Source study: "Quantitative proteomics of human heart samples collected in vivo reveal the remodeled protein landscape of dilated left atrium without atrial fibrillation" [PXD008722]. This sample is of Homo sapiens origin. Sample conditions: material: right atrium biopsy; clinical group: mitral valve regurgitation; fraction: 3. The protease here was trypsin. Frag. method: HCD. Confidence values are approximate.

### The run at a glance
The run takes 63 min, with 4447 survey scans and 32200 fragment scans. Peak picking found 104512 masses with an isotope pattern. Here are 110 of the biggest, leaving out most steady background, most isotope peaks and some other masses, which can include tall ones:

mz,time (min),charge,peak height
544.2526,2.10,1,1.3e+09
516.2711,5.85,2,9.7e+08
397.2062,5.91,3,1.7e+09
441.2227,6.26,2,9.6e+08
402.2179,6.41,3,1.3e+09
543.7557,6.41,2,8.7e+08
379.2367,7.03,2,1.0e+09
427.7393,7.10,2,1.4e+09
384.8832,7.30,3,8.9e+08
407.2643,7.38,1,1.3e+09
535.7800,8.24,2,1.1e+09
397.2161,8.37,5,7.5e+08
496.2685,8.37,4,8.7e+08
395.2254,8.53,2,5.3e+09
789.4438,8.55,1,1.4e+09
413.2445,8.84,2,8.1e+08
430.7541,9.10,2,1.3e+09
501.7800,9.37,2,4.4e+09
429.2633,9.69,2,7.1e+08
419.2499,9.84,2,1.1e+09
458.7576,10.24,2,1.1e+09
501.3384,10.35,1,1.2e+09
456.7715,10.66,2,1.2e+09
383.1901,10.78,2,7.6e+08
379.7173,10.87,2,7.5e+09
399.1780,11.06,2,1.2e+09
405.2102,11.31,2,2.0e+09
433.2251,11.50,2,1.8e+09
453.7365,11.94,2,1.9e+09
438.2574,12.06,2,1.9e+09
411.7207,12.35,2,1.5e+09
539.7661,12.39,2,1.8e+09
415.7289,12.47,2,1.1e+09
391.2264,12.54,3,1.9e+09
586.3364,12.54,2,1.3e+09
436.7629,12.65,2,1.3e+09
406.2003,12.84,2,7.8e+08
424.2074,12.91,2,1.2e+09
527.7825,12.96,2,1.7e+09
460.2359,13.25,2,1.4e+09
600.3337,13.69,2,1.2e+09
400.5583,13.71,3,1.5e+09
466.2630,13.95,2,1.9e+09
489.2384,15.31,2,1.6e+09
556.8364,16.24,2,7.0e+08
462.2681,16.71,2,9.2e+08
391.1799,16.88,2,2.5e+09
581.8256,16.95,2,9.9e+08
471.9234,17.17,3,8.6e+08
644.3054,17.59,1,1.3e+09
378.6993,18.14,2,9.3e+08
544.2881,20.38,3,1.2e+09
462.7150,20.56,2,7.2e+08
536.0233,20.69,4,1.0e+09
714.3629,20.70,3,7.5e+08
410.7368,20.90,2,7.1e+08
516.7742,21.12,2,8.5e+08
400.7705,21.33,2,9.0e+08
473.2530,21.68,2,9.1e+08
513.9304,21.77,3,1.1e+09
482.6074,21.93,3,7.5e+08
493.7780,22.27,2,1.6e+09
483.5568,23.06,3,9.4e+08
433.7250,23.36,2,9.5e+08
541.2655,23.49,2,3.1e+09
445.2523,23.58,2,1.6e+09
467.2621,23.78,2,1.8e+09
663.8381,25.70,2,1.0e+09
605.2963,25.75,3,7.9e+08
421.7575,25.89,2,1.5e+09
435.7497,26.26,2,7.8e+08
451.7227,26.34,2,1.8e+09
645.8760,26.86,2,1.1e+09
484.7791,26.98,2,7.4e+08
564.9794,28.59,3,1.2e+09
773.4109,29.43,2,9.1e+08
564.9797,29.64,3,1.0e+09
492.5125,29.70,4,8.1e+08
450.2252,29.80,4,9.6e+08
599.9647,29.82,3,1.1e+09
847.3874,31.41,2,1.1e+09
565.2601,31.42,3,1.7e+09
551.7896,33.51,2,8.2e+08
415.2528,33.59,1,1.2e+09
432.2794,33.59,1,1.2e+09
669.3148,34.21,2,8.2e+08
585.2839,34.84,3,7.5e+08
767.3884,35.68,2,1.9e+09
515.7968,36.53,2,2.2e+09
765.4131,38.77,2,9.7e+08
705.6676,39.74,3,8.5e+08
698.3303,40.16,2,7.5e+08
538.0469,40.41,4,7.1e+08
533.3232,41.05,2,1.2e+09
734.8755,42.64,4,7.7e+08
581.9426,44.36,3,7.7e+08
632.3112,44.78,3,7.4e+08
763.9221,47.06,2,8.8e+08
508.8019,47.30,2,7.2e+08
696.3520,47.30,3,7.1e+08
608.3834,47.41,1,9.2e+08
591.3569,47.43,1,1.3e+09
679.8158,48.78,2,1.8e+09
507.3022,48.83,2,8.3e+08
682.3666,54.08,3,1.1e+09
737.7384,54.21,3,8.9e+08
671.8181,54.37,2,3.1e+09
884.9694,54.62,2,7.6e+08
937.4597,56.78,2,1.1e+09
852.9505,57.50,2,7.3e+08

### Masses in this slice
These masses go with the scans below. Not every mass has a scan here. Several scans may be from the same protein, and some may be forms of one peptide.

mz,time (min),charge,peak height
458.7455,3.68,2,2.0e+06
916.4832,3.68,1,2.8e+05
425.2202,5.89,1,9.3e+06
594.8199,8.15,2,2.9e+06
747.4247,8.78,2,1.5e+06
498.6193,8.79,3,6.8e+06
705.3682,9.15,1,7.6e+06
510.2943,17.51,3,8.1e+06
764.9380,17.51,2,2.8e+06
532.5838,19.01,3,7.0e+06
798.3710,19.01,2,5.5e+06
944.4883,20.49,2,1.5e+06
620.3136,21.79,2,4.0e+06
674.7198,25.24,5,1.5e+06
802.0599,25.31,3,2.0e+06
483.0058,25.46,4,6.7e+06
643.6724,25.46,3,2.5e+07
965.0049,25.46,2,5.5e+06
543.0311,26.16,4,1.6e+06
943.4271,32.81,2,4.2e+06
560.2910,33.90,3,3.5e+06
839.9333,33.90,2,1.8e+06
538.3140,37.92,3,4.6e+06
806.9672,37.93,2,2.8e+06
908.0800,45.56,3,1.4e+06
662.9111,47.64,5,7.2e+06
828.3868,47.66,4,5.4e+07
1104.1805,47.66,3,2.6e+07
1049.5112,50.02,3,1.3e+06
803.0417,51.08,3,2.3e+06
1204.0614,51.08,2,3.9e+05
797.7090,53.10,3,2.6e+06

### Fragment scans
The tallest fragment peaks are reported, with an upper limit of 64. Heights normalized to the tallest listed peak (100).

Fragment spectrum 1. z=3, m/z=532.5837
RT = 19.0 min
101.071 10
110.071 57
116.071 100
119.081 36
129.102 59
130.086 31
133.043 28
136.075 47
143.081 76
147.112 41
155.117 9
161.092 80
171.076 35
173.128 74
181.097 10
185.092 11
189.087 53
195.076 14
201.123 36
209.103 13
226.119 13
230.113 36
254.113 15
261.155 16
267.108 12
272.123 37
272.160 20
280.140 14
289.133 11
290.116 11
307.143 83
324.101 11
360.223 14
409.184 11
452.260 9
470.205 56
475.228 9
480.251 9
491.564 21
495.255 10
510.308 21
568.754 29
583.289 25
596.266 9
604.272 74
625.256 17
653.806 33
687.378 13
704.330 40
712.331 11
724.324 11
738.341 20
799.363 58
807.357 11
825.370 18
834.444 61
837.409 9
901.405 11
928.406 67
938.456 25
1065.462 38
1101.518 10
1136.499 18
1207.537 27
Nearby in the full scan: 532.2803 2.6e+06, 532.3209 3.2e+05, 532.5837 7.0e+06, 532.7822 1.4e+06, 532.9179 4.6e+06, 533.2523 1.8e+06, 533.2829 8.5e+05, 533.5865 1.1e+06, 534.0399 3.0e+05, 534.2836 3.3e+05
Sequences that fit:
1. STTVAAHESEIYC(+57.02)K, 99%
Protein: Cysteine and glycine-rich protein 3 (CSRP3, P50461)
Matched peaks: 110.07 is H immonium | 129.10 is y1-H2O | 130.09 is y1-NH3 | 133.04 is C(cam) immonium | 136.08 is Y immonium | 143.08 is internal AA | 147.11 is y1 | 161.09 is a2 | 171.08 is b2-H2O | 173.13 is internal TV-CO | 189.09 is b2 | 201.12 is internal TV | 209.10 is internal AH | 267.11 is internal HE | 272.12 is b3-H2O | 272.16 is internal TVA | 280.14 is internal AAH | 289.13 is y2-H2O | 290.12 is y2-NH3 | 307.14 is y2 | 324.10 is internal YC(+57.02) | 409.18 is internal AAHE | 470.21 is y3 | 568.75 is y9(2+) | 583.29 is y4 | 604.27 is y10(2+) | 653.81 is y11(2+) | 704.33 is y12(2+) | 712.33 is y5 | 799.36 is y6 | 928.41 is y7 | 1065.46 is y8 | 1136.50 is y9 | 1207.54 is y10

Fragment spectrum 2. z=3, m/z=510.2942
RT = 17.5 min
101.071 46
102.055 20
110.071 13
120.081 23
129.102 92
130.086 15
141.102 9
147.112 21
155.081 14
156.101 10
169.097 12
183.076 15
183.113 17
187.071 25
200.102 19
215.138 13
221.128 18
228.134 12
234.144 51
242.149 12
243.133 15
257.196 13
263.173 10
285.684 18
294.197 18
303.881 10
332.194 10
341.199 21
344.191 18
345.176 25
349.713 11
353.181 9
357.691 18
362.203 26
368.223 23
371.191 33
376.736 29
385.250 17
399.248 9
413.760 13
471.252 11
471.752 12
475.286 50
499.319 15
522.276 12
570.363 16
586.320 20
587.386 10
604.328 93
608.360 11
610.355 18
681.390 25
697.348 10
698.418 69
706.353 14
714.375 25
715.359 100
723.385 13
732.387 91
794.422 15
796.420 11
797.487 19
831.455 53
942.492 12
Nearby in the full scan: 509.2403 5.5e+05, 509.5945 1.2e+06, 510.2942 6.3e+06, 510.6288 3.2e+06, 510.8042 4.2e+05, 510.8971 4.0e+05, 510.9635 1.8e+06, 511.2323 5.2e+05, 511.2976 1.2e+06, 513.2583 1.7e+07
Sequences that fit:
1. KKLEAQVQELQSK, 99%
Protein: Myosin-11 (MYH11, P35749)
Matched peaks: 101.07 is Q immonium | 102.06 is E immonium | 129.10 is b2(2+) | 130.09 is y1-NH3 | 147.11 is y1 | 200.10 is internal AQ | 215.14 is internal LE-CO | 228.13 is internal QV | 234.14 is y2 | 242.15 is internal LQ | 243.13 is internal LE | 257.20 is b2 | 285.68 is b5(2+) | 341.20 is b6-NH3(2+) | 344.19 is y3-H2O | 345.18 is y3-NH3 | 349.71 is b6(2+) | 353.18 is internal QEL-H2O | 357.69 is y6-H2O(2+) | 362.20 is y3 | 371.19 is internal QEL | 399.25 is b7(2+) | 471.25 is y8-H2O(2+) | 471.75 is y8-NH3(2+) | 475.29 is y4 | 499.32 is b4 | 570.36 is b5 | 586.32 is y5-H2O | 604.33 is y5 | 681.39 is b6-NH3 | 698.42 is b6 | 714.38 is y6-H2O | 715.36 is y6-NH3 | 732.39 is y6 | 797.49 is b7 | 831.46 is y7 | 942.49 is y8-NH3

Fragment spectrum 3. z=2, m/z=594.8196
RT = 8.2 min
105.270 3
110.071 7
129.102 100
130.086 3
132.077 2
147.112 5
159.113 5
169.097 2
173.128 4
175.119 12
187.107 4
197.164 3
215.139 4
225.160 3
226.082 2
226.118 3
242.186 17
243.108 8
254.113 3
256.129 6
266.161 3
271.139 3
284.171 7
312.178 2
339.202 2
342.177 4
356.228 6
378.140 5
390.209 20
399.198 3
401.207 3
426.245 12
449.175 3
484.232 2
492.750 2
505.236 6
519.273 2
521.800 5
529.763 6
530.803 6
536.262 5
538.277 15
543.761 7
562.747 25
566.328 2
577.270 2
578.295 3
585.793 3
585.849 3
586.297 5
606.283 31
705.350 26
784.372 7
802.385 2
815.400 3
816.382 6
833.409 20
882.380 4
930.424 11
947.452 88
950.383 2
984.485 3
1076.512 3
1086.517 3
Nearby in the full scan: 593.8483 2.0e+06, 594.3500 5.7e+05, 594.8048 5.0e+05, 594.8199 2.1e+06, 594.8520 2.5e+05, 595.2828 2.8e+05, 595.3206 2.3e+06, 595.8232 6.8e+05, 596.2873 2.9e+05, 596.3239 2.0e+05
Sequences that fit:
1. LKNQVTDTNR, 99%
Protein: Exocyst complex component 6B (EXOC6B, Q9Y2D4)
Matched peaks: 175.12 is y1 | 225.16 is b2-NH3 | 242.19 is b2 | 243.11 is internal NQ | 339.20 is b3-NH3 | 342.18 is internal NQV | 356.23 is b3 | 390.21 is y3 | 505.24 is y4 | 529.76 is y9-NH3(2+) | 538.28 is y9(2+) | 566.33 is b5-NH3 | 606.28 is y5 | 705.35 is y6 | 815.40 is y7-H2O | 816.38 is y7-NH3 | 833.41 is y7 | 930.42 is y8-NH3 | 947.45 is y8

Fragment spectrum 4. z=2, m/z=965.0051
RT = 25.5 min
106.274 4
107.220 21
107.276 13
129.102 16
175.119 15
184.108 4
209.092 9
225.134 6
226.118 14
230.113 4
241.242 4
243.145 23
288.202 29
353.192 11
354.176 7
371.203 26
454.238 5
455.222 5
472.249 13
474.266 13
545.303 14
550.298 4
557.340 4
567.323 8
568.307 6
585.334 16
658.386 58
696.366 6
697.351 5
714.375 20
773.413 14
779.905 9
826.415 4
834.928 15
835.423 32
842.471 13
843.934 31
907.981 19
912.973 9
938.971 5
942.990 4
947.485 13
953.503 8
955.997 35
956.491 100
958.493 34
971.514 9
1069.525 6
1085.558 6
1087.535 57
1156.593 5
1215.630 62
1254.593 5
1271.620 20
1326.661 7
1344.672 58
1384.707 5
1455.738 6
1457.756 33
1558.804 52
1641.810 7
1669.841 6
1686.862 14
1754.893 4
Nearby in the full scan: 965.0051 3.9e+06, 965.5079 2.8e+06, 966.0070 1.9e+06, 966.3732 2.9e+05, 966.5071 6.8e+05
Sequences that fit:
1. NKQTLEKENADLAGELR, 99%
Protein: Myosin-11 (MYH11, P35749)
Matched peaks: 175.12 is y1 | 225.13 is b2-H2O | 226.12 is b2-NH3 | 230.11 is internal QT | 243.15 is b2 | 288.20 is y2 | 353.19 is b3-H2O | 354.18 is b3-NH3 | 371.20 is b3 | 454.24 is b4-H2O | 455.22 is b4-NH3 | 472.25 is b4 | 474.27 is y4 | 545.30 is y5 | 557.34 is a5 | 567.32 is b5-H2O | 568.31 is b5-NH3 | 585.33 is b5 | 658.39 is y6 | 696.37 is b6-H2O | 697.35 is b6-NH3 | 714.38 is b6 | 773.41 is y7 | 779.91 is y14(2+) | 834.93 is y15-H2O(2+) | 835.42 is y15-NH3(2+) | 842.47 is b7 | 843.93 is y15(2+) | 907.98 is y16(2+) | 953.50 is b8-H2O | 956.00 is parent-H2O(2+) | 956.49 is parent-NH3(2+) | 958.49 is y9 | 971.51 is b8 | 1069.53 is y10-H2O | 1085.56 is b9 | 1087.54 is y10 | 1156.59 is b10 | 1215.63 is y11 | 1254.59 is b11-NH3 | 1271.62 is b11 | 1326.66 is y12-H2O | 1344.67 is y12 | 1384.71 is b12 | 1455.74 is b13 | 1457.76 is y13 | 1558.80 is y14 | 1641.81 is b15 | 1669.84 is y15-NH3 | 1686.86 is y15 | 1754.89 is b16

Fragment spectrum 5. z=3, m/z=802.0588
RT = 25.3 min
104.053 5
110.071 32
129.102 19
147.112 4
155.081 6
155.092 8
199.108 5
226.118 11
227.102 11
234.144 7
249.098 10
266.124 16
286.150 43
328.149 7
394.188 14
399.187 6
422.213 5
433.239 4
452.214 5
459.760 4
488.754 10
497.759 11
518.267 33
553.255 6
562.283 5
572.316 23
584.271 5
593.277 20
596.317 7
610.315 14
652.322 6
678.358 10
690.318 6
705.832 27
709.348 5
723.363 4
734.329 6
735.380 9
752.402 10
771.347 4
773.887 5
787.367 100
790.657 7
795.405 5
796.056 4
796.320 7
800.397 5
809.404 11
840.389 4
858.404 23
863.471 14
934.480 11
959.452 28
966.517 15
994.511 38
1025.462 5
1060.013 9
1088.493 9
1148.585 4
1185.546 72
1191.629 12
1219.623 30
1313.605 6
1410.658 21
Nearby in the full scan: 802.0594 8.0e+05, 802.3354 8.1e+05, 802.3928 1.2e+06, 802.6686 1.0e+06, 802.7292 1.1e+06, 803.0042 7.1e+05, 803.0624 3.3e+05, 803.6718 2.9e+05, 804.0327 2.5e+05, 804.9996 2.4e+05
Sequences that fit:
1. (+42.01)-SRPPPTGKMPGAPETAPGDGAGASR, 99%
Protein: Rho-associated protein kinase 2 (ROCK2, O75116)
Matched peaks: 104.05 is M immonium | 155.08 is internal PG | 199.11 is internal PT | 226.12 is internal PGA | 227.10 is internal PE | 286.15 is b2 | 328.15 is internal PET | 394.19 is y9(2+) | 399.19 is internal APET | 452.21 is internal PGAPE | 488.75 is b9-H2O(2+) | 497.76 is b9(2+) | 518.27 is y6 | 584.27 is y13-H2O(2+) | 593.28 is y13(2+) | 610.32 is b12(2+) | 678.36 is b6 | 690.32 is y8 | 705.83 is y16(2+) | 723.36 is b14(2+) | 735.38 is b7 | 771.35 is y17(2+) | 773.89 is b15(2+) | 787.37 is y9 | 796.06 is parent-H2O(3+) | 800.40 is b16-H2O(2+) | 809.40 is b16(2+) | 840.39 is y10-H2O | 858.40 is y10 | 863.47 is b8 | 959.45 is y11 | 966.52 is a9 | 994.51 is b9 | 1060.01 is y23(2+) | 1088.49 is y12 | 1148.59 is b11 | 1185.55 is y13 | 1191.63 is a12 | 1219.62 is b12 | 1313.61 is y15 | 1410.66 is y16

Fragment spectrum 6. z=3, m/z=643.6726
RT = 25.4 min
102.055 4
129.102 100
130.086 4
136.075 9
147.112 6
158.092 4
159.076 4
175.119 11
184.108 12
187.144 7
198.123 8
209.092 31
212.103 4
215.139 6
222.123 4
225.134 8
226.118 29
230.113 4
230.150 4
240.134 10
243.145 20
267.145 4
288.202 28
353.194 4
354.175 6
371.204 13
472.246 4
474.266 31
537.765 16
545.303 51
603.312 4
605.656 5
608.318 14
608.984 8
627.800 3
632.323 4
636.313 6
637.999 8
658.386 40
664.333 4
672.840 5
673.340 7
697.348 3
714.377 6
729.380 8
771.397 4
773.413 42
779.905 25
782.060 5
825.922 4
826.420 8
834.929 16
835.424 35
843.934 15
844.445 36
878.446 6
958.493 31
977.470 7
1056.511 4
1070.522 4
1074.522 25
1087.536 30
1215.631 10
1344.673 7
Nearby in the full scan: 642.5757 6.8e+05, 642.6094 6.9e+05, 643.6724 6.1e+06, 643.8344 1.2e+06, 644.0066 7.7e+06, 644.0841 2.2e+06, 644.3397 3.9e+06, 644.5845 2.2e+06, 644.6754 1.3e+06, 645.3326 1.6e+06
The same neutral mass as scan 4, at another charge and at about the same time. Recurring here: scan 4's y6, y7, y9, y10, y11, y12, y14(2+) and y15(2+).
Sequences that fit:
1. NKQTLEKENADLAGELR, 99%
Protein: Myosin-11 (MYH11, P35749)
Matched peaks: 102.06 is E immonium | 158.09 is y1-NH3 | 175.12 is y1 | 187.14 is internal TL-CO | 212.10 is internal QT-H2O | 215.14 is internal TL | 225.13 is b2-H2O | 226.12 is b2-NH3 | 230.11 is internal QT | 243.15 is b2 | 288.20 is y2 | 353.19 is b3-H2O | 354.18 is b3-NH3 | 371.20 is b3 | 472.25 is b4 | 474.27 is y4 | 545.30 is y5 | 605.66 is y16(3+) | 608.32 is y11(2+) | 627.80 is b11-NH3(2+) | 636.31 is b11(2+) | 638.00 is parent-NH3(3+) | 658.39 is y6 | 664.33 is y12-NH3(2+) | 672.84 is y12(2+) | 673.34 is y12(2+) iso1 | 697.35 is b6-NH3 | 714.38 is b6 | 729.38 is y13(2+) | 771.40 is y14-NH3(2+) | 773.41 is y7 | 779.91 is y14(2+) | 834.93 is y15-H2O(2+) | 835.42 is y15-NH3(2+) | 843.93 is y15(2+) | 844.45 is y8 | 958.49 is y9 | 1087.54 is y10 | 1215.63 is y11 | 1344.67 is y12

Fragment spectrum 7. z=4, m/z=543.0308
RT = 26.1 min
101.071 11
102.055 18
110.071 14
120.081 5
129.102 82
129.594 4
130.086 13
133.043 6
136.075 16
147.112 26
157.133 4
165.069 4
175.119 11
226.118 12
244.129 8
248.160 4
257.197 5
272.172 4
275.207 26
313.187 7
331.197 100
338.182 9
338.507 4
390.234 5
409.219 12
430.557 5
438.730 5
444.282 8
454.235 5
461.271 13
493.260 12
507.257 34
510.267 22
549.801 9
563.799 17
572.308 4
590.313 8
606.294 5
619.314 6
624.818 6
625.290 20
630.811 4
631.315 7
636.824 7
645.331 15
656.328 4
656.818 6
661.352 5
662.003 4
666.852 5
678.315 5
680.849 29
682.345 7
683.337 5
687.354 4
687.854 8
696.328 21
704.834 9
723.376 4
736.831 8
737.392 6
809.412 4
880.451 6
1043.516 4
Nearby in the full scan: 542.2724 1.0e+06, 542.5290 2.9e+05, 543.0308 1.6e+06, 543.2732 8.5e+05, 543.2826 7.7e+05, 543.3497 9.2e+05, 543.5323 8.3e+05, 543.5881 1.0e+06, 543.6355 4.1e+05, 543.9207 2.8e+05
Sequences that fit:
1. KRHEMPPHIYAIADTAYR, 99%
Protein: Myosin-11 (MYH11, P35749)
Matched peaks: 102.06 is E immonium | 110.07 is H immonium | 136.08 is Y immonium | 175.12 is y1 | 338.18 is y2 | 338.51 is b8(3+) | 409.22 is y3 | 430.56 is b10(3+) | 438.73 is b7(2+) | 454.24 is b11(3+) | 507.26 is b8(2+) | 510.27 is y4 | 563.80 is b9(2+) | 625.29 is y5 | 636.82 is b10-NH3(2+) | 645.33 is b10(2+) | 678.32 is y6-H2O | 680.85 is b11(2+) | 682.35 is b5 | 696.33 is y6 | 737.39 is b12(2+) | 809.41 is y7 | 880.45 is y8 | 1043.52 is y9

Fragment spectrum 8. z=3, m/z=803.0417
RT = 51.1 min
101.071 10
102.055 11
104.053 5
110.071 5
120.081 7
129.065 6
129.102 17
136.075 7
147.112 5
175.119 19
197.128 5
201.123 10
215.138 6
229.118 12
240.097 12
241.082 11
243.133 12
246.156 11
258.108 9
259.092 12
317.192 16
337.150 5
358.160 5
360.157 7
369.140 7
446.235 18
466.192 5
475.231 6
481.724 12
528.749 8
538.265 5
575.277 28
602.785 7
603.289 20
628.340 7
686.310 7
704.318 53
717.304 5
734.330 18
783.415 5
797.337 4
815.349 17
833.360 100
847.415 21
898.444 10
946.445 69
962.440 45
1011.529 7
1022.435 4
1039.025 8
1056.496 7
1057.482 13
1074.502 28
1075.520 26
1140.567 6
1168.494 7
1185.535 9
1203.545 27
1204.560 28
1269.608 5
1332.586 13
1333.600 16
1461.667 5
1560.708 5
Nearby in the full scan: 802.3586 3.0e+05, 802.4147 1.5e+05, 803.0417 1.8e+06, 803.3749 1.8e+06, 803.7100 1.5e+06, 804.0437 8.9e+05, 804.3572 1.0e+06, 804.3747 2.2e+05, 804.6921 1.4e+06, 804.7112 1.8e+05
Sequences that fit:
1. KM(+15.99)AQQMLDLEEQLEEEEAAR, 99%
Protein: Myosin-11 (MYH11, P35749)
Matched peaks: 101.07 is Q immonium | 102.06 is E immonium | 104.05 is M immonium | 175.12 is y1 | 201.12 is internal LD-CO | 215.14 is internal LE-CO | 229.12 is internal LD | 240.10 is internal EQ-H2O | 241.08 is internal EE-H2O | 243.13 is internal LE | 246.16 is y2 | 258.11 is internal EQ | 259.09 is internal EE | 317.19 is y3 | 358.16 is internal DLE | 360.16 is internal MLD | 446.24 is y4 | 475.23 is b4 | 481.72 is b8(2+) | 528.75 is y9-H2O(2+) | 538.27 is b9(2+) | 575.28 is y5 | 602.79 is b10(2+) | 603.29 is b5 | 686.31 is y6-H2O | 704.32 is y6 | 717.30 is b6-NH3 | 734.33 is b6 | 783.42 is b7-CH4SO | 815.35 is y7-H2O | 833.36 is y7 | 847.42 is b7 | 898.44 is b8-CH4SO | 946.45 is y8 | 962.44 is b8 | 1011.53 is b9-CH4SO | 1056.50 is y9-H2O | 1057.48 is y9-NH3 | 1074.50 is y9 | 1075.52 is b9 | 1140.57 is b10-CH4SO | 1185.54 is y10-H2O | 1203.55 is y10 | 1204.56 is b10 | 1269.61 is b11-CH4SO | 1332.59 is y11 | 1333.60 is b11 | 1461.67 is b12 | 1560.71 is y13

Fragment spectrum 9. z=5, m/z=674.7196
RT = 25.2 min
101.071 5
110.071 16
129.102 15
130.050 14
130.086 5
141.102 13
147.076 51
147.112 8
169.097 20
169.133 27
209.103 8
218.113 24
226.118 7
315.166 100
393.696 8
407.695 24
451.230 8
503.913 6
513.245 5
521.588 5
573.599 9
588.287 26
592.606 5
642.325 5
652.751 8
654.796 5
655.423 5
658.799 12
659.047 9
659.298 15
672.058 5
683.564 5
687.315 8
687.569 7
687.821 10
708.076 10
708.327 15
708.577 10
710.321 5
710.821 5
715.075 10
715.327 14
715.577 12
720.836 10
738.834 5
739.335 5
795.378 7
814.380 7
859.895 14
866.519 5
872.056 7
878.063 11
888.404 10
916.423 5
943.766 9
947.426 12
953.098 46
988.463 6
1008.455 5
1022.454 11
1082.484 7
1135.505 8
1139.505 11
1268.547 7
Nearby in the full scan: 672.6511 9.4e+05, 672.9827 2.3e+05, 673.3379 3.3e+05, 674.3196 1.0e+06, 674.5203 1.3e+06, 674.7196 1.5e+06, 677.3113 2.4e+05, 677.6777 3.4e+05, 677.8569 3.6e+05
Sequences that fit:
1. HALEHPEPGAEHNGLEGPNDSGRETPQPVPAQ at M+2, 85%
Protein: Ankyrin repeat domain-containing protein 2 (ANKRD2, Q9GZV1)
Matched peaks: 101.07 is Q immonium | 110.07 is H immonium | 130.05 is y1-NH3 | 141.10 is internal PA-CO | 147.08 is y1 | 169.10 is internal PA | 209.10 is b2 | 218.11 is y2 | 226.12 is b4(2+) | 315.17 is y3 | 407.70 is b7(2+) | 451.23 is b4 | 573.60 is b16(3+) | 588.29 is b5 | 592.61 is b17(3+) | 710.32 is b13(2+) | 710.82 is b13(2+) iso1 | 738.83 is b14(2+) | 739.34 is b14(2+) iso1 | 795.38 is b15(2+) | 814.38 is b7 | 859.90 is b16(2+) | 878.06 is b25(3+) | 888.40 is b17(2+) | 953.10 is b27(3+)

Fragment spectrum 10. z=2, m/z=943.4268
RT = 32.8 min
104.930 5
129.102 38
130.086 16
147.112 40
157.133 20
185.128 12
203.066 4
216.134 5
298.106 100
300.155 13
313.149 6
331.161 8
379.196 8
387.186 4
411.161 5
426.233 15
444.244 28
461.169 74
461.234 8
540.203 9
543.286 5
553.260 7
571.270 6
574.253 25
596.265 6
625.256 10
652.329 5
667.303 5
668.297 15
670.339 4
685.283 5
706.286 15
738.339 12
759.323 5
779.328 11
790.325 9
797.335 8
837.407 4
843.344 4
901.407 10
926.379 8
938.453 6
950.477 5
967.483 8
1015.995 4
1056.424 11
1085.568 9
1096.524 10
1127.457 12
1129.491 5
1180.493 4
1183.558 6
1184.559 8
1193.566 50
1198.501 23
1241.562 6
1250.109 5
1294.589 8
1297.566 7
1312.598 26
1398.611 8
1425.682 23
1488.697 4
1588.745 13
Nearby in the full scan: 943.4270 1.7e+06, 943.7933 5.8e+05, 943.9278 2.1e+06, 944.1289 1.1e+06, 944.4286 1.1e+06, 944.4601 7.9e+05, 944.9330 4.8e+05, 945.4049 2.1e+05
Sequences that fit:
1. ALDSTTVAAHESEIYC(+47.98)K, 90%
Protein: Cysteine and glycine-rich protein 3 (CSRP3, P50461)
Matched peaks: 129.10 is y1-H2O | 130.09 is y1-NH3 | 147.11 is y1 | 157.13 is a2 | 185.13 is b2 | 203.07 is internal DS | 298.11 is y2 | 300.16 is b3 | 387.19 is b4 | 461.17 is y3 | 571.27 is b6-H2O | 574.25 is y4 | 670.34 is b7-H2O | 685.28 is y5-H2O | 790.33 is y6 | 967.48 is b10 | 1056.42 is y8 | 1096.52 is b11 | 1127.46 is y9 | 1180.49 is y10-H2O | 1183.56 is b12 | 1184.56 is b12 iso1 | 1198.50 is y10 | 1294.59 is b13-H2O | 1297.57 is y11 | 1312.60 is b13 | 1398.61 is y12 | 1425.68 is b14 | 1588.75 is b15

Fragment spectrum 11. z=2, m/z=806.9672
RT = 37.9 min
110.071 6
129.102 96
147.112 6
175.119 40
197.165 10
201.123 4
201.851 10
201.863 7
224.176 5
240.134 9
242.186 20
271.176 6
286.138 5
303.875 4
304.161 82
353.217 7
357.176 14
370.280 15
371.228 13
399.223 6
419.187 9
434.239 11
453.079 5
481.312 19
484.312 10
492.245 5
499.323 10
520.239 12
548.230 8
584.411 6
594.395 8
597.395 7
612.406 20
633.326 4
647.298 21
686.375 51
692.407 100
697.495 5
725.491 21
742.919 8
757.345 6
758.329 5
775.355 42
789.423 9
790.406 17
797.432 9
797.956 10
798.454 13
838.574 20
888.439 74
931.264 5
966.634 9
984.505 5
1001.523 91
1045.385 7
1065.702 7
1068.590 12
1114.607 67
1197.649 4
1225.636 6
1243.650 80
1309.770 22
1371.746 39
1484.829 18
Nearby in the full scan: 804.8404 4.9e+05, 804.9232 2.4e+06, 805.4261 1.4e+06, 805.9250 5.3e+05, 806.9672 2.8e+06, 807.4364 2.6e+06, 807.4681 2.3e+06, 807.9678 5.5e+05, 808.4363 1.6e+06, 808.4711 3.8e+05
Sequences that fit:
1. KLKEILLQVEDER, 99%
Protein: Myosin-11 (MYH11, P35749)
Matched peaks: 175.12 is y1 | 224.18 is b2-H2O | 242.19 is b2 | 304.16 is y2 | 353.22 is internal LKE-H2O | 357.18 is internal QVE | 370.28 is b3 | 371.23 is internal LKE | 419.19 is y3 | 481.31 is b4-H2O | 484.31 is internal LKEI | 499.32 is b4 | 548.23 is y4 | 584.41 is a5 | 594.40 is b5-H2O | 612.41 is b5 | 647.30 is y5 | 686.38 is y11(2+) | 697.50 is a6 | 725.49 is b6 | 742.92 is y12(2+) | 757.35 is y6-H2O | 758.33 is y6-NH3 | 775.36 is y6 | 797.96 is parent-H2O(2+) | 798.45 is parent-NH3(2+) | 838.57 is b7 | 888.44 is y7 | 966.63 is b8 | 984.51 is y8-NH3 | 1001.52 is y8 | 1065.70 is b9 | 1114.61 is y9 | 1225.64 is y10-H2O | 1243.65 is y10 | 1309.77 is b11 | 1371.75 is y11 | 1484.83 is y12

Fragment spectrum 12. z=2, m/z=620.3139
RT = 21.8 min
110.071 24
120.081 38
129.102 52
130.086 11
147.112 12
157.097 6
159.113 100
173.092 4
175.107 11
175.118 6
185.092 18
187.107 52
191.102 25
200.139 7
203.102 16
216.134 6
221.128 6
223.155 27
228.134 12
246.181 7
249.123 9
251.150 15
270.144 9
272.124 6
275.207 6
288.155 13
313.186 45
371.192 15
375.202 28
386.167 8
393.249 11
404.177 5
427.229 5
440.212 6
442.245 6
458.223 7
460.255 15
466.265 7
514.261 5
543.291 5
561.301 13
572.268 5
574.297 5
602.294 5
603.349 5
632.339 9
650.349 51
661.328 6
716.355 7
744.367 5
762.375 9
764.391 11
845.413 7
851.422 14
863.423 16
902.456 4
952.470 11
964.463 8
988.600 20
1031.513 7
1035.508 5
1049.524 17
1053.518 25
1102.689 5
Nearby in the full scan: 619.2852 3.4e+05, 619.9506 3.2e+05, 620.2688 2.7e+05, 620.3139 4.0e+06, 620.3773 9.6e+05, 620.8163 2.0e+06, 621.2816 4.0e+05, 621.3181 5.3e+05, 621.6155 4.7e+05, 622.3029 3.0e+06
Sequences that fit:
1. SVTTSNPSKFTA, 99%
Protein: Cysteine and glycine-rich protein 3 (CSRP3, P50461)
Matched peaks: 120.08 is F immonium | 157.10 is internal PS-CO | 159.11 is a2 | 173.09 is y2-H2O | 175.11 is internal TT-CO | 185.09 is internal PS | 187.11 is b2 | 191.10 is y2 | 203.10 is internal TT | 216.13 is internal SK | 221.13 is internal FT-CO | 249.12 is internal FT | 270.14 is b3-H2O | 288.16 is b3 | 313.19 is internal PSK | 371.19 is b4-H2O | 386.17 is internal SNPS | 404.18 is internal TTSN | 427.23 is internal NPSK | 458.22 is b5-H2O | 460.26 is internal PSKF | 466.27 is y4 | 561.30 is internal PSKFT | 572.27 is b6-H2O | 632.34 is y6-H2O | 650.35 is y6 | 764.39 is y7 | 851.42 is y8 | 902.46 is b9 | 952.47 is y9 | 1031.51 is b10-H2O | 1035.51 is y10-H2O | 1049.52 is b10 | 1053.52 is y10

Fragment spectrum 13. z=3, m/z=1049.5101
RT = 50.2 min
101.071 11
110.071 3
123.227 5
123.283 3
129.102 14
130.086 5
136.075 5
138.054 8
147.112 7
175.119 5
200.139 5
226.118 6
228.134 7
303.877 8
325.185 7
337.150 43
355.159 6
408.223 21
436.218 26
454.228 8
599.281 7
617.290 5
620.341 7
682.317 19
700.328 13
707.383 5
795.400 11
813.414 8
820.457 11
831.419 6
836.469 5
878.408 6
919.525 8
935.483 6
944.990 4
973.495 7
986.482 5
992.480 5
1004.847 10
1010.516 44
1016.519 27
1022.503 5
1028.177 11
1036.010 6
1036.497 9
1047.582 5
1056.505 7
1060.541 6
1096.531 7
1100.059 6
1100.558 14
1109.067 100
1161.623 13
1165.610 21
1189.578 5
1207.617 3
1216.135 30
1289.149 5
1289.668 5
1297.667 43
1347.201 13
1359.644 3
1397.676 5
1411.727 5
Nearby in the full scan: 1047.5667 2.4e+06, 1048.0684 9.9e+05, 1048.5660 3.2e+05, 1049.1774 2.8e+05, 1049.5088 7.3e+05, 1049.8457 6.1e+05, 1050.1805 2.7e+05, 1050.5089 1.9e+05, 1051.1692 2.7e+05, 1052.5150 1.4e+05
Sequences that fit: unidentified

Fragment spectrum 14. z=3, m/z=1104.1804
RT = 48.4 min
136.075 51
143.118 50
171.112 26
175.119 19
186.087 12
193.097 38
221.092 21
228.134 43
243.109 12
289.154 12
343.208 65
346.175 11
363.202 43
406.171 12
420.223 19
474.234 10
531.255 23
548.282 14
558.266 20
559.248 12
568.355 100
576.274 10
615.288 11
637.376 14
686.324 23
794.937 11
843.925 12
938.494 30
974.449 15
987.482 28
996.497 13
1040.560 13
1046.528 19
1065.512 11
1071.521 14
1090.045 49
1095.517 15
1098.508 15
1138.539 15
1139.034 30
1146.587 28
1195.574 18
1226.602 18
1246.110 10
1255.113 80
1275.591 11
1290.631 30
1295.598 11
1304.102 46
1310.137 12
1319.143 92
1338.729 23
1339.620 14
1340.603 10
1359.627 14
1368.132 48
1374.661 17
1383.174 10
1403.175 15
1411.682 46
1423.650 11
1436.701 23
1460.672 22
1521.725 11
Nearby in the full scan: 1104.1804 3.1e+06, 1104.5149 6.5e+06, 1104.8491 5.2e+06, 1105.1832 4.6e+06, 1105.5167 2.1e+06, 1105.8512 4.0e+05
Sequences that fit:
1. GIGYGQGAGC(+57.02)LSTDTGEHLGLQFQQS(+79.97)PKPAR, 99%
Protein: Cysteine and glycine-rich protein 3 (CSRP3, P50461)
Matched peaks: 136.08 is Y immonium | 143.12 is a2 | 171.11 is b2 | 175.12 is y1 | 186.09 is internal GQ | 193.10 is internal GY-CO | 221.09 is internal GY | 228.13 is b3 | 243.11 is internal GQG | 343.21 is y3 | 406.17 is internal GYGQ | 548.28 is a6 | 558.27 is b6-H2O | 559.25 is b6-NH3 | 568.36 is y5 | 576.27 is b6 | 615.29 is b7-H2O | 637.38 is y6-H3PO4 | 686.32 is b8-H2O | 794.94 is y14-H3PO4(2+) | 843.93 is y14(2+) | 938.49 is y17-H3PO4(2+) | 974.45 is y8-NH3 | 987.48 is y17(2+) | 1040.56 is y9-H3PO4 | 1046.53 is y19-H3PO4(2+) | 1071.52 is parent-H3PO4(3+) | 1090.05 is y20-H3PO4(2+) | 1095.52 is y19(2+) | 1098.51 is parent-NH3(3+) | 1138.54 is y9 | 1139.03 is y20(2+) | 1146.59 is y21-H3PO4(2+) | 1195.57 is y21(2+) | 1226.60 is y22-H3PO4(2+) | 1255.11 is y23-H3PO4(2+) | 1275.59 is y22(2+) | 1290.63 is y24-H3PO4(2+) | 1295.60 is y23-NH3(2+) | 1304.10 is y23(2+) | 1319.14 is y25-H3PO4(2+) | 1338.73 is y12-H3PO4 | 1339.62 is y24(2+) | 1359.63 is y25-NH3(2+) | 1368.13 is y25(2+) | 1383.17 is y26-H3PO4(2+) | 1411.68 is y27-H3PO4(2+) | 1423.65 is y26-NH3(2+) | 1436.70 is y12 | 1460.67 is y27(2+) | 1521.73 is y29-H3PO4(2+)

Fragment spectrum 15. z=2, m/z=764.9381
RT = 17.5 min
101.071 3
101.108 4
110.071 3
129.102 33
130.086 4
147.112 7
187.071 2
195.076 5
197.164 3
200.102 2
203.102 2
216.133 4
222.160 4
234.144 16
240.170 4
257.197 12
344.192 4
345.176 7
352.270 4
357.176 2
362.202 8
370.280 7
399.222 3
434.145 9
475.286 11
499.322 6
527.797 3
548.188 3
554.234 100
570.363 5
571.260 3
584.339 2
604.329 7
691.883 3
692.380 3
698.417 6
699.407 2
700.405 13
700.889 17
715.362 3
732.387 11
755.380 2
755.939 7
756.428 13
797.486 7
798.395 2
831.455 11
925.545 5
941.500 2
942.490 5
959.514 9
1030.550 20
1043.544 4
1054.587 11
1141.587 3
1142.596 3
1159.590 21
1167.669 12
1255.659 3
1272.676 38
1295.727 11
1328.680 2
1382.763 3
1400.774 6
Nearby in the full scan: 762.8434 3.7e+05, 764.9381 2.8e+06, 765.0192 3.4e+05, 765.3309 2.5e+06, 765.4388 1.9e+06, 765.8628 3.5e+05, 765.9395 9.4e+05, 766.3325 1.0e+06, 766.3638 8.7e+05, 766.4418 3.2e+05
Same neutral mass as scan 2, in a different charge state and at about the same time. Recurring here: scan 2's b7, y1, y2, y3, y4, y5, y6 and y7.
Sequences that fit:
1. KKLEAQVQELQSK, 99%
Protein: Myosin-11 (MYH11, P35749)
Matched peaks: 101.07 is Q immonium | 101.11 is a1 | 129.10 is y1-H2O | 130.09 is y1-NH3 | 147.11 is y1 | 200.10 is internal AQ | 216.13 is y2-H2O | 234.14 is y2 | 240.17 is b2-NH3 | 257.20 is b2 | 344.19 is y3-H2O | 345.18 is y3-NH3 | 352.27 is b3-H2O | 357.18 is internal VQE | 362.20 is y3 | 370.28 is b3 | 475.29 is y4 | 499.32 is b4 | 527.80 is b9(2+) | 570.36 is b5 | 584.34 is b10(2+) | 604.33 is y5 | 691.88 is b12(2+) | 692.38 is y12-NH3(2+) | 698.42 is b6 | 700.89 is y12(2+) | 715.36 is y6-NH3 | 732.39 is y6 | 756.43 is parent-NH3(2+) | 797.49 is b7 | 831.46 is y7 | 925.55 is b8 | 941.50 is y8-H2O | 942.49 is y8-NH3 | 959.51 is y8 | 1030.55 is y9 | 1054.59 is b9 | 1141.59 is y10-H2O | 1142.60 is y10-H2O iso1 | 1159.59 is y10 | 1167.67 is b10 | 1255.66 is y11-NH3 | 1272.68 is y11 | 1295.73 is b11 | 1382.76 is b12 | 1400.77 is y12

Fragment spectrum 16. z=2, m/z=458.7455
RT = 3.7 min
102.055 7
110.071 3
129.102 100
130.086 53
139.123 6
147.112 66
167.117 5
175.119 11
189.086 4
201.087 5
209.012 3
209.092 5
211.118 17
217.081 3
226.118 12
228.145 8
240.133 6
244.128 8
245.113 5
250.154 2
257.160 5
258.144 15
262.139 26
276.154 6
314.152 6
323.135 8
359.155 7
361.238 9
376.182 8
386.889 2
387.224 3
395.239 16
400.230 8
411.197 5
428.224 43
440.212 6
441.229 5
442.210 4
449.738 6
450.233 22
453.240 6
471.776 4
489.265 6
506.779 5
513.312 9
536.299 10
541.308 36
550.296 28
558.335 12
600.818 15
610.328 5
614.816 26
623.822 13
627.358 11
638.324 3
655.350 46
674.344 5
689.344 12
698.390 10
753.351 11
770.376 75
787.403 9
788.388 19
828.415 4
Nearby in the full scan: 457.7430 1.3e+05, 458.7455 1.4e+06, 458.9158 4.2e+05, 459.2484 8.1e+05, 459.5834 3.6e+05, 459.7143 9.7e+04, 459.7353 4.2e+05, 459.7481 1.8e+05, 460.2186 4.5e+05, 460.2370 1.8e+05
Sequences that fit:
1. ARAELNDK, 99%
Protein: Myosin-11 (MYH11, P35749)
Matched peaks: 102.06 is E immonium | 129.10 is y1-H2O | 130.09 is y1-NH3 | 147.11 is y1 | 201.09 is internal AE | 211.12 is b2-NH3 | 228.15 is b2 | 244.13 is y2-H2O | 245.11 is y2-NH3 | 262.14 is y2 | 359.16 is y3-NH3 | 376.18 is y3 | 400.23 is a4 | 411.20 is b4-NH3 | 428.22 is b4 | 449.74 is parent-H2O(2+) | 450.23 is parent-NH3(2+) | 489.27 is y4 | 513.31 is a5 | 541.31 is b5 | 627.36 is a6 | 638.32 is b6-NH3 | 655.35 is b6 | 689.34 is y6 | 753.35 is b7-NH3 | 770.38 is b7 | 828.42 is y7-NH3

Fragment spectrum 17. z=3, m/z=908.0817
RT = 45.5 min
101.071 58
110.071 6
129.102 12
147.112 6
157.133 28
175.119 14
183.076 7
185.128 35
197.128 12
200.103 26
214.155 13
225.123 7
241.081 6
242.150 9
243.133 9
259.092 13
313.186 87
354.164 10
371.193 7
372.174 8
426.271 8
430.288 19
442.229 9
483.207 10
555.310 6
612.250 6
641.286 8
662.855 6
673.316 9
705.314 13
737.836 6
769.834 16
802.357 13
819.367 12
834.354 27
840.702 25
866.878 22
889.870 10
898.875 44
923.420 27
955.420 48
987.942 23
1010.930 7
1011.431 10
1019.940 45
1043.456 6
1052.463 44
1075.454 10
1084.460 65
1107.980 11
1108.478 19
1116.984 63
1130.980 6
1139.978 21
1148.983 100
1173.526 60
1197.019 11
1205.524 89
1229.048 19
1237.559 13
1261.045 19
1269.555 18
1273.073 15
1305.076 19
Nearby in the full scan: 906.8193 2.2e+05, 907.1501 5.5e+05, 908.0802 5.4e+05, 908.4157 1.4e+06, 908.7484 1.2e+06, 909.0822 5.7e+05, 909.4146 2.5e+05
Sequences that fit:
1. IAQLEEELEEEQGNM(+15.99)EAMSDRVR, 50%
2. IAQLEEELEEEQGNMEAM(+15.99)SDRVR, 50%
The peaks do not settle the modification site.
Protein: Myosin-11 (MYH11, P35749)
Matched peaks (top candidate): 101.07 is Q immonium | 157.13 is a2 | 175.12 is y1 | 185.13 is b2 | 200.10 is internal AQ | 214.16 is internal QL-CO | 225.12 is internal LE-H2O | 241.08 is internal EE-H2O | 242.15 is internal QL | 243.13 is internal LE | 259.09 is internal EE | 313.19 is b3 | 354.16 is internal LEE-H2O | 371.19 is internal QLE | 372.17 is internal LEE | 426.27 is b4 | 430.29 is y3 | 442.23 is internal AQLE | 555.31 is b5 | 641.29 is y11(2+) | 673.32 is y12-CH4SO(2+) | 705.31 is y12(2+) | 737.84 is y13-CH4SO(2+) | 769.83 is y13(2+) | 802.36 is y14-CH4SO(2+) | 834.35 is y14(2+) | 866.88 is y15-CH4SO(2+) | 889.87 is y15-H2O(2+) | 898.88 is y15(2+) | 923.42 is y16-CH4SO(2+) | 955.42 is y16(2+) | 987.94 is y17-CH4SO(2+) | 1010.93 is y17-H2O(2+) | 1011.43 is y17-NH3(2+) | 1019.94 is y17(2+) | 1052.46 is y18-CH4SO(2+) | 1075.45 is y18-H2O(2+) | 1084.46 is y18(2+) | 1116.98 is y19-CH4SO(2+) | 1139.98 is y19-H2O(2+) | 1148.98 is y19(2+) | 1173.53 is y20-CH4SO(2+) | 1197.02 is y20-NH3(2+) | 1205.52 is y20(2+) | 1237.56 is y21-CH4SO(2+) | 1261.05 is y21-NH3(2+) | 1269.56 is y21(2+) | 1273.07 is y22-CH4SO(2+) | 1305.08 is y22(2+)

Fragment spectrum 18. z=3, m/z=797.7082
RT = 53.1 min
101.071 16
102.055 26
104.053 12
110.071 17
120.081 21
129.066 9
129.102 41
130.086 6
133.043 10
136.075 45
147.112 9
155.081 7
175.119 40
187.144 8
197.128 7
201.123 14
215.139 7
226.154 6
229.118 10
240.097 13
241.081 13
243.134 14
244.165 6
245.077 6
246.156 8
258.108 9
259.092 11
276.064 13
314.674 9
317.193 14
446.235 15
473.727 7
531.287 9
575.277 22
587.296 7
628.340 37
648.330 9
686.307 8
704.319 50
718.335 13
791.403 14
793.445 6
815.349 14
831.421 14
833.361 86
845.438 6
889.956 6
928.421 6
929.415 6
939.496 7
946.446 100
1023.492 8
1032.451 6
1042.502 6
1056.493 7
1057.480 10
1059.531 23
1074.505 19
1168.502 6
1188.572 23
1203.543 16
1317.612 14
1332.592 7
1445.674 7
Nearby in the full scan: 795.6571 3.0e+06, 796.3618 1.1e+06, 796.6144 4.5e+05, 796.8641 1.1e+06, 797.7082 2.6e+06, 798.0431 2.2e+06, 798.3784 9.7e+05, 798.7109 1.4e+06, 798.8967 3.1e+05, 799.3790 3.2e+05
Relative to scan 8, this peptide measures about 16.00 Da lighter. Recurring here: scan 8's y3, y4, y5, y6, y7, y9, y10 and y11. Moved by the same mass, divided by the ion's charge: that scan's b5 to 587.30, b6 to 718.34, b7 to 831.42, b8 to 946.45, b8(2+) to 473.73.
Sequences that fit:
1. KMAQQMLDLEEQLEEEEAAR, 99%
Protein: Myosin-11 (MYH11, P35749)
Matched peaks: 101.07 is Q immonium | 102.06 is E immonium | 104.05 is M immonium | 175.12 is y1 | 201.12 is internal LD-CO | 215.14 is internal LE-CO | 229.12 is internal LD | 240.10 is internal EQ-H2O | 241.08 is internal EE-H2O | 243.13 is internal LE | 246.16 is y2 | 258.11 is internal EQ | 259.09 is internal EE | 317.19 is y3 | 446.24 is y4 | 473.73 is b8(2+) | 575.28 is y5 | 587.30 is b5 | 686.31 is y6-H2O | 704.32 is y6 | 718.34 is b6 | 815.35 is y7-H2O | 831.42 is b7 | 833.36 is y7 | 929.42 is b8-NH3 | 946.45 is b8 | 1042.50 is b9-NH3 | 1056.49 is y9-H2O | 1057.48 is y9-NH3 | 1059.53 is b9 | 1074.51 is y9 | 1188.57 is b10 | 1203.54 is y10 | 1317.61 is b11 | 1332.59 is y11 | 1445.67 is b12

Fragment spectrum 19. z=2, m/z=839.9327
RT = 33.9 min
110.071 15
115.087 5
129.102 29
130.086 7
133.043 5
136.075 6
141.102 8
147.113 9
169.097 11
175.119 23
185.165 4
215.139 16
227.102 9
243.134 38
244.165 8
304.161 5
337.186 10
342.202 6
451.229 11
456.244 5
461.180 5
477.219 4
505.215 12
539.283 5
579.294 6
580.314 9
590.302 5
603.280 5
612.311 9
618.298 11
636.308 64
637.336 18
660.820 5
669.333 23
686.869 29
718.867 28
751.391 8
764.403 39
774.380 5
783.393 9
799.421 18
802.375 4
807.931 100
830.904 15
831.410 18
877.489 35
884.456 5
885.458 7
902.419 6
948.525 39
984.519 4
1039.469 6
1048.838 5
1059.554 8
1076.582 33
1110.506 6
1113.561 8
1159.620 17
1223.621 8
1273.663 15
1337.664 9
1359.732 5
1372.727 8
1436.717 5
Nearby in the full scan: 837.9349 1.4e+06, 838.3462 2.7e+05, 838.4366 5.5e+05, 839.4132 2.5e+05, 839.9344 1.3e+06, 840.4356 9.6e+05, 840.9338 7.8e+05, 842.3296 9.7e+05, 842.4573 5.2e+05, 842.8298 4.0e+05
Sequences that fit:
1. LEVNM(+15.99)QALKGQFER, 99%
Protein: Myosin-11 (MYH11, P35749)
Matched peaks: 175.12 is y1 | 215.14 is a2 | 243.13 is b2 | 304.16 is y2 | 342.20 is b3 | 451.23 is y3 | 456.24 is b4 | 461.18 is internal NM(+15.99)QA | 539.28 is b5-CH4SO | 580.31 is y10-CH4SO(2+) | 603.28 is b5 | 612.31 is y10(2+) | 618.30 is y5-H2O | 636.31 is y5 | 637.34 is y11-CH4SO(2+) | 660.82 is y11-NH3(2+) | 669.33 is y11(2+) | 686.87 is y12-CH4SO(2+) | 718.87 is y12(2+) | 751.39 is y13-CH4SO(2+) | 764.40 is y6 | 774.38 is y13-H2O(2+) | 783.39 is y13(2+) | 802.38 is b7 | 807.93 is parent-CH4SO(2+) | 831.41 is parent-NH3(2+) | 877.49 is y7 | 948.53 is y8 | 1059.55 is y9-NH3 | 1076.58 is y9 | 1159.62 is y10-CH4SO | 1223.62 is y10 | 1273.66 is y11-CH4SO | 1337.66 is y11 | 1372.73 is y12-CH4SO | 1436.72 is y12

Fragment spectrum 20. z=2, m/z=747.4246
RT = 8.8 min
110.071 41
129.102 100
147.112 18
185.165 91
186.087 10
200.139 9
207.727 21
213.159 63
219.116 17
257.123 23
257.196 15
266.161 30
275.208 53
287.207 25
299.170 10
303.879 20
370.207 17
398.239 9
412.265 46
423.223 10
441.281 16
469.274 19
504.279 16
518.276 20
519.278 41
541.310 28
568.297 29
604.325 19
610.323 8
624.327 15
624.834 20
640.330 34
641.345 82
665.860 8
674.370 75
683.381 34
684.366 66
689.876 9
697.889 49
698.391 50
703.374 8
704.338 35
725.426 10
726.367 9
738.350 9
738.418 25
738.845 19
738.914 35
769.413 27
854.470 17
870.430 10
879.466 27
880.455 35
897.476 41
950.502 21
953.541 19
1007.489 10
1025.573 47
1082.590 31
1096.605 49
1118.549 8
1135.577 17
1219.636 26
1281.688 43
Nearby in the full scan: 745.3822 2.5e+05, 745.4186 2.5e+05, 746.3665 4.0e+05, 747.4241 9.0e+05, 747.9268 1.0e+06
Sequences that fit:
1. VLGQAKQEVEHKK, 99%
Protein: Myosin-11 (MYH11, P35749)
Matched peaks: 110.07 is H immonium | 129.10 is y1-H2O | 147.11 is y1 | 185.17 is a2 | 186.09 is internal GQ | 200.14 is internal AK | 213.16 is b2 | 257.12 is internal GQA | 257.20 is y2-H2O | 266.16 is internal HK | 275.21 is y2 | 299.17 is internal LGQ | 370.21 is internal LGQA | 398.24 is b4 | 412.27 is y3 | 441.28 is a5 | 469.27 is b5 | 504.28 is y8-H2O(2+) | 541.31 is y4 | 604.33 is y10-NH3(2+) | 610.32 is b11(2+) | 641.35 is y11(2+) | 665.86 is b12-NH3(2+) | 674.37 is b12(2+) | 697.89 is y12(2+) | 698.39 is y12(2+) iso1 | 725.43 is b7 | 738.42 is parent-H2O(2+) | 738.91 is parent-NH3(2+) | 769.41 is y6 | 854.47 is b8 | 879.47 is y7-H2O | 880.46 is y7-NH3 | 897.48 is y7 | 953.54 is b9 | 1025.57 is y8 | 1082.59 is b10 | 1096.61 is y9 | 1219.64 is b11 | 1281.69 is y11

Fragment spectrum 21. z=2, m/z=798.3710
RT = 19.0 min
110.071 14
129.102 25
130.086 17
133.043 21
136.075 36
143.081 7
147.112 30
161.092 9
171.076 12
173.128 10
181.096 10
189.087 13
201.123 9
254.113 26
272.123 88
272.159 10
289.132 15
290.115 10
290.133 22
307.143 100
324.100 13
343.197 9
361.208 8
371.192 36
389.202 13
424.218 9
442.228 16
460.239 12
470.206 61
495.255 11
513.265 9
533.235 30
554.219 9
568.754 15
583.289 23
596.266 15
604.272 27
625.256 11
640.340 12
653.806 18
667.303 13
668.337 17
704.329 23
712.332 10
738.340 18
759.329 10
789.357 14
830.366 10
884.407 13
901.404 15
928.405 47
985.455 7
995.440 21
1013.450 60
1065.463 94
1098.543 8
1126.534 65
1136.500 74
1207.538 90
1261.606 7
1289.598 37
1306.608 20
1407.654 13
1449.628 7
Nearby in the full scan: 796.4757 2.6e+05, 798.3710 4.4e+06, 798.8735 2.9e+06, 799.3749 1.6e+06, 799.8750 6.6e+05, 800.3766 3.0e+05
Same neutral mass as scan 1, in a different charge state and at about the same time. The peaks in common include that scan's y7, y8, y9, y9(2+), y10, y10(2+), y11(2+) and y12(2+).
Sequences that fit:
1. STTVAAHESEIYC(+57.02)K, 99%
Protein: Cysteine and glycine-rich protein 3 (CSRP3, P50461)
Matched peaks: 110.07 is H immonium | 129.10 is y1-H2O | 130.09 is y1-NH3 | 133.04 is C(cam) immonium | 136.08 is Y immonium | 143.08 is internal AA | 147.11 is y1 | 161.09 is a2 | 171.08 is b2-H2O | 173.13 is internal TV-CO | 189.09 is b2 | 201.12 is internal TV | 272.12 is b3-H2O | 272.16 is internal TVA | 289.13 is y2-H2O | 290.12 is y2-NH3 | 290.13 is b3 | 307.14 is y2 | 324.10 is internal YC(+57.02) | 343.20 is internal TVAA | 361.21 is a4 | 371.19 is b4-H2O | 389.20 is b4 | 442.23 is b5-H2O | 460.24 is b5 | 470.21 is y3 | 513.27 is b6-H2O | 533.24 is y8(2+) | 568.75 is y9(2+) | 583.29 is y4 | 604.27 is y10(2+) | 640.34 is a7 | 653.81 is y11(2+) | 668.34 is b7 | 704.33 is y12(2+) | 712.33 is y5 | 789.36 is parent-H2O(2+) | 884.41 is b9 | 928.41 is y7 | 985.46 is a10 | 995.44 is b10-H2O | 1013.45 is b10 | 1065.46 is y8 | 1098.54 is a11 | 1126.53 is b11 | 1136.50 is y9 | 1207.54 is y10 | 1261.61 is a12 | 1289.60 is b12 | 1306.61 is y11 | 1407.65 is y12 | 1449.63 is b13

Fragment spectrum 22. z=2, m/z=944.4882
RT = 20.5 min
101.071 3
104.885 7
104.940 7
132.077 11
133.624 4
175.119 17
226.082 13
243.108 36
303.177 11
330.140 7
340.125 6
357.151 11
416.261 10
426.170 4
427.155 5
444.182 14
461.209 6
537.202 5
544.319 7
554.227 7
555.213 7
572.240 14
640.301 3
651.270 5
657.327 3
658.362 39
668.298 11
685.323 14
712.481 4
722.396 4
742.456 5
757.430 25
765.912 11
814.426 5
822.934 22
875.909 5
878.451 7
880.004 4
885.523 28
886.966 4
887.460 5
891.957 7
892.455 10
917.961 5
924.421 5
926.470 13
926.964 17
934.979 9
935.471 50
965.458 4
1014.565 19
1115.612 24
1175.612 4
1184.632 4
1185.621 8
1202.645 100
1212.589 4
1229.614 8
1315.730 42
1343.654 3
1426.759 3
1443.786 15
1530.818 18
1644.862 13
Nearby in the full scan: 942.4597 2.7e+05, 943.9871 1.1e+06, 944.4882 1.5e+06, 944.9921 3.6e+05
Sequences that fit:
1. NQNSQISTEKVNQLQR at M+1, 99%
Protein: Rho-associated protein kinase 2 (ROCK2, O75116)
Matched peaks: 101.07 is Q immonium | 175.12 is y1 | 226.08 is b2-NH3 | 243.11 is b2 | 303.18 is y2 | 330.14 is internal QNS | 340.13 is b3-NH3 | 357.15 is b3 | 416.26 is y3 | 426.17 is b4-H2O | 427.16 is b4-NH3 | 444.18 is b4 | 544.32 is y4 | 554.23 is b5-H2O | 555.21 is b5-NH3 | 572.24 is b5 | 657.33 is a6 | 658.36 is y5 | 668.30 is b6-NH3 | 685.32 is b6 | 722.40 is y12(2+) | 757.43 is y6 | 765.91 is y13(2+) | 814.43 is y14-NH3(2+) | 822.93 is y14(2+) | 878.45 is y15-NH3(2+) | 885.52 is y7 | 886.97 is y15(2+) | 887.46 is y15(2+) iso1 | 934.98 is parent-H2O(2+) | 935.47 is parent-NH3(2+) | 1014.57 is y8 | 1115.61 is y9 | 1184.63 is y10-H2O | 1185.62 is y10-NH3 | 1202.65 is y10 | 1212.59 is b11-NH3 | 1229.61 is b11 | 1315.73 is y11 | 1343.65 is b12 | 1426.76 is y12-NH3 | 1443.79 is y12 | 1530.82 is y13 | 1644.86 is y14

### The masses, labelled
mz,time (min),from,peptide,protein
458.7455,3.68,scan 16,ARAELNDK,MYH11
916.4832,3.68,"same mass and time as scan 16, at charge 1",ARAELNDK,MYH11
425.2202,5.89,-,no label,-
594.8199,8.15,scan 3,LKNQVTDTNR,EXOC6B
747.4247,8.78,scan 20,VLGQAKQEVEHKK,MYH11
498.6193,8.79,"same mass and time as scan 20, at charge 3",VLGQAKQEVEHKK,MYH11
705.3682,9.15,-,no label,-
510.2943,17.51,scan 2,KKLEAQVQELQSK,MYH11
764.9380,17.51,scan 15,KKLEAQVQELQSK,MYH11
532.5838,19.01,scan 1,STTVAAHESEIYC(+57.02)K,CSRP3
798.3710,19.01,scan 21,STTVAAHESEIYC(+57.02)K,CSRP3
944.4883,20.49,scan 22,NQNSQISTEKVNQLQR at M+1,ROCK2
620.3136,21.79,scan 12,SVTTSNPSKFTA,CSRP3
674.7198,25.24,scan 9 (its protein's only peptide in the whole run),HALEHPEPGAEHNGLEGPNDSGRETPQPVPAQ at M+2,ANKRD2 (rests on one peptide)
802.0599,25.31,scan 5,(+42.01)-SRPPPTGKMPGAPETAPGDGAGASR,ROCK2
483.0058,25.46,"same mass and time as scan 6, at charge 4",NKQTLEKENADLAGELR,MYH11
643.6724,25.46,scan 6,NKQTLEKENADLAGELR,MYH11
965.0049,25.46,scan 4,NKQTLEKENADLAGELR,MYH11
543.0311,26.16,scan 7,KRHEMPPHIYAIADTAYR,MYH11
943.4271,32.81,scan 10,ALDSTTVAAHESEIYC(+47.98)K,CSRP3
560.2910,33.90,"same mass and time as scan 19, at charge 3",LEVNM(+15.99)QALKGQFER,MYH11
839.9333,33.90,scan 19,LEVNM(+15.99)QALKGQFER,MYH11
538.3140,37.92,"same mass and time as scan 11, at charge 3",KLKEILLQVEDER,MYH11
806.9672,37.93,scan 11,KLKEILLQVEDER,MYH11
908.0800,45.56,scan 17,IAQLEEELEEEQGNM(+15.99)EAMSDRVR (site uncertain),MYH11
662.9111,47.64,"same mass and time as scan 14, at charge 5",GIGYGQGAGC(+57.02)LSTDTGEHLGLQFQQS(+79.97)PKPAR,CSRP3
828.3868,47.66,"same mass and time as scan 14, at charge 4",GIGYGQGAGC(+57.02)LSTDTGEHLGLQFQQS(+79.97)PKPAR,CSRP3
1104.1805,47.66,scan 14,GIGYGQGAGC(+57.02)LSTDTGEHLGLQFQQS(+79.97)PKPAR,CSRP3
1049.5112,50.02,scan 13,no label,-
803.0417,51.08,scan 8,KM(+15.99)AQQMLDLEEQLEEEEAAR,MYH11
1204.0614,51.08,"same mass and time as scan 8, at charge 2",KM(+15.99)AQQMLDLEEQLEEEEAAR,MYH11
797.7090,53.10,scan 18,KMAQQMLDLEEQLEEEEAAR,MYH11

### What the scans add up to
- Scans 1, 10, 12, 14 and 21: 4 peptides of Cysteine and glycine-rich protein 3 (CSRP3, P50461). These scans cover residues 43-59 and 70-112 of its 194 residues.
- Scans 2, 4, 6, 7, 8, 11, 15, 16, 17, 18, 19 and 20: 9 peptides of Myosin-11 (MYH11, P35749). These scans cover residues 146-163, 947-966, 1225-1267, 1274-1281, 1565-1578, 1738-1760 and 1850-1862 of its 1972 residues.
- Scans 5 and 22: 2 peptides of Rho-associated protein kinase 2 (ROCK2, O75116). These scans cover residues 2-26 and 547-562 of its 1388 residues.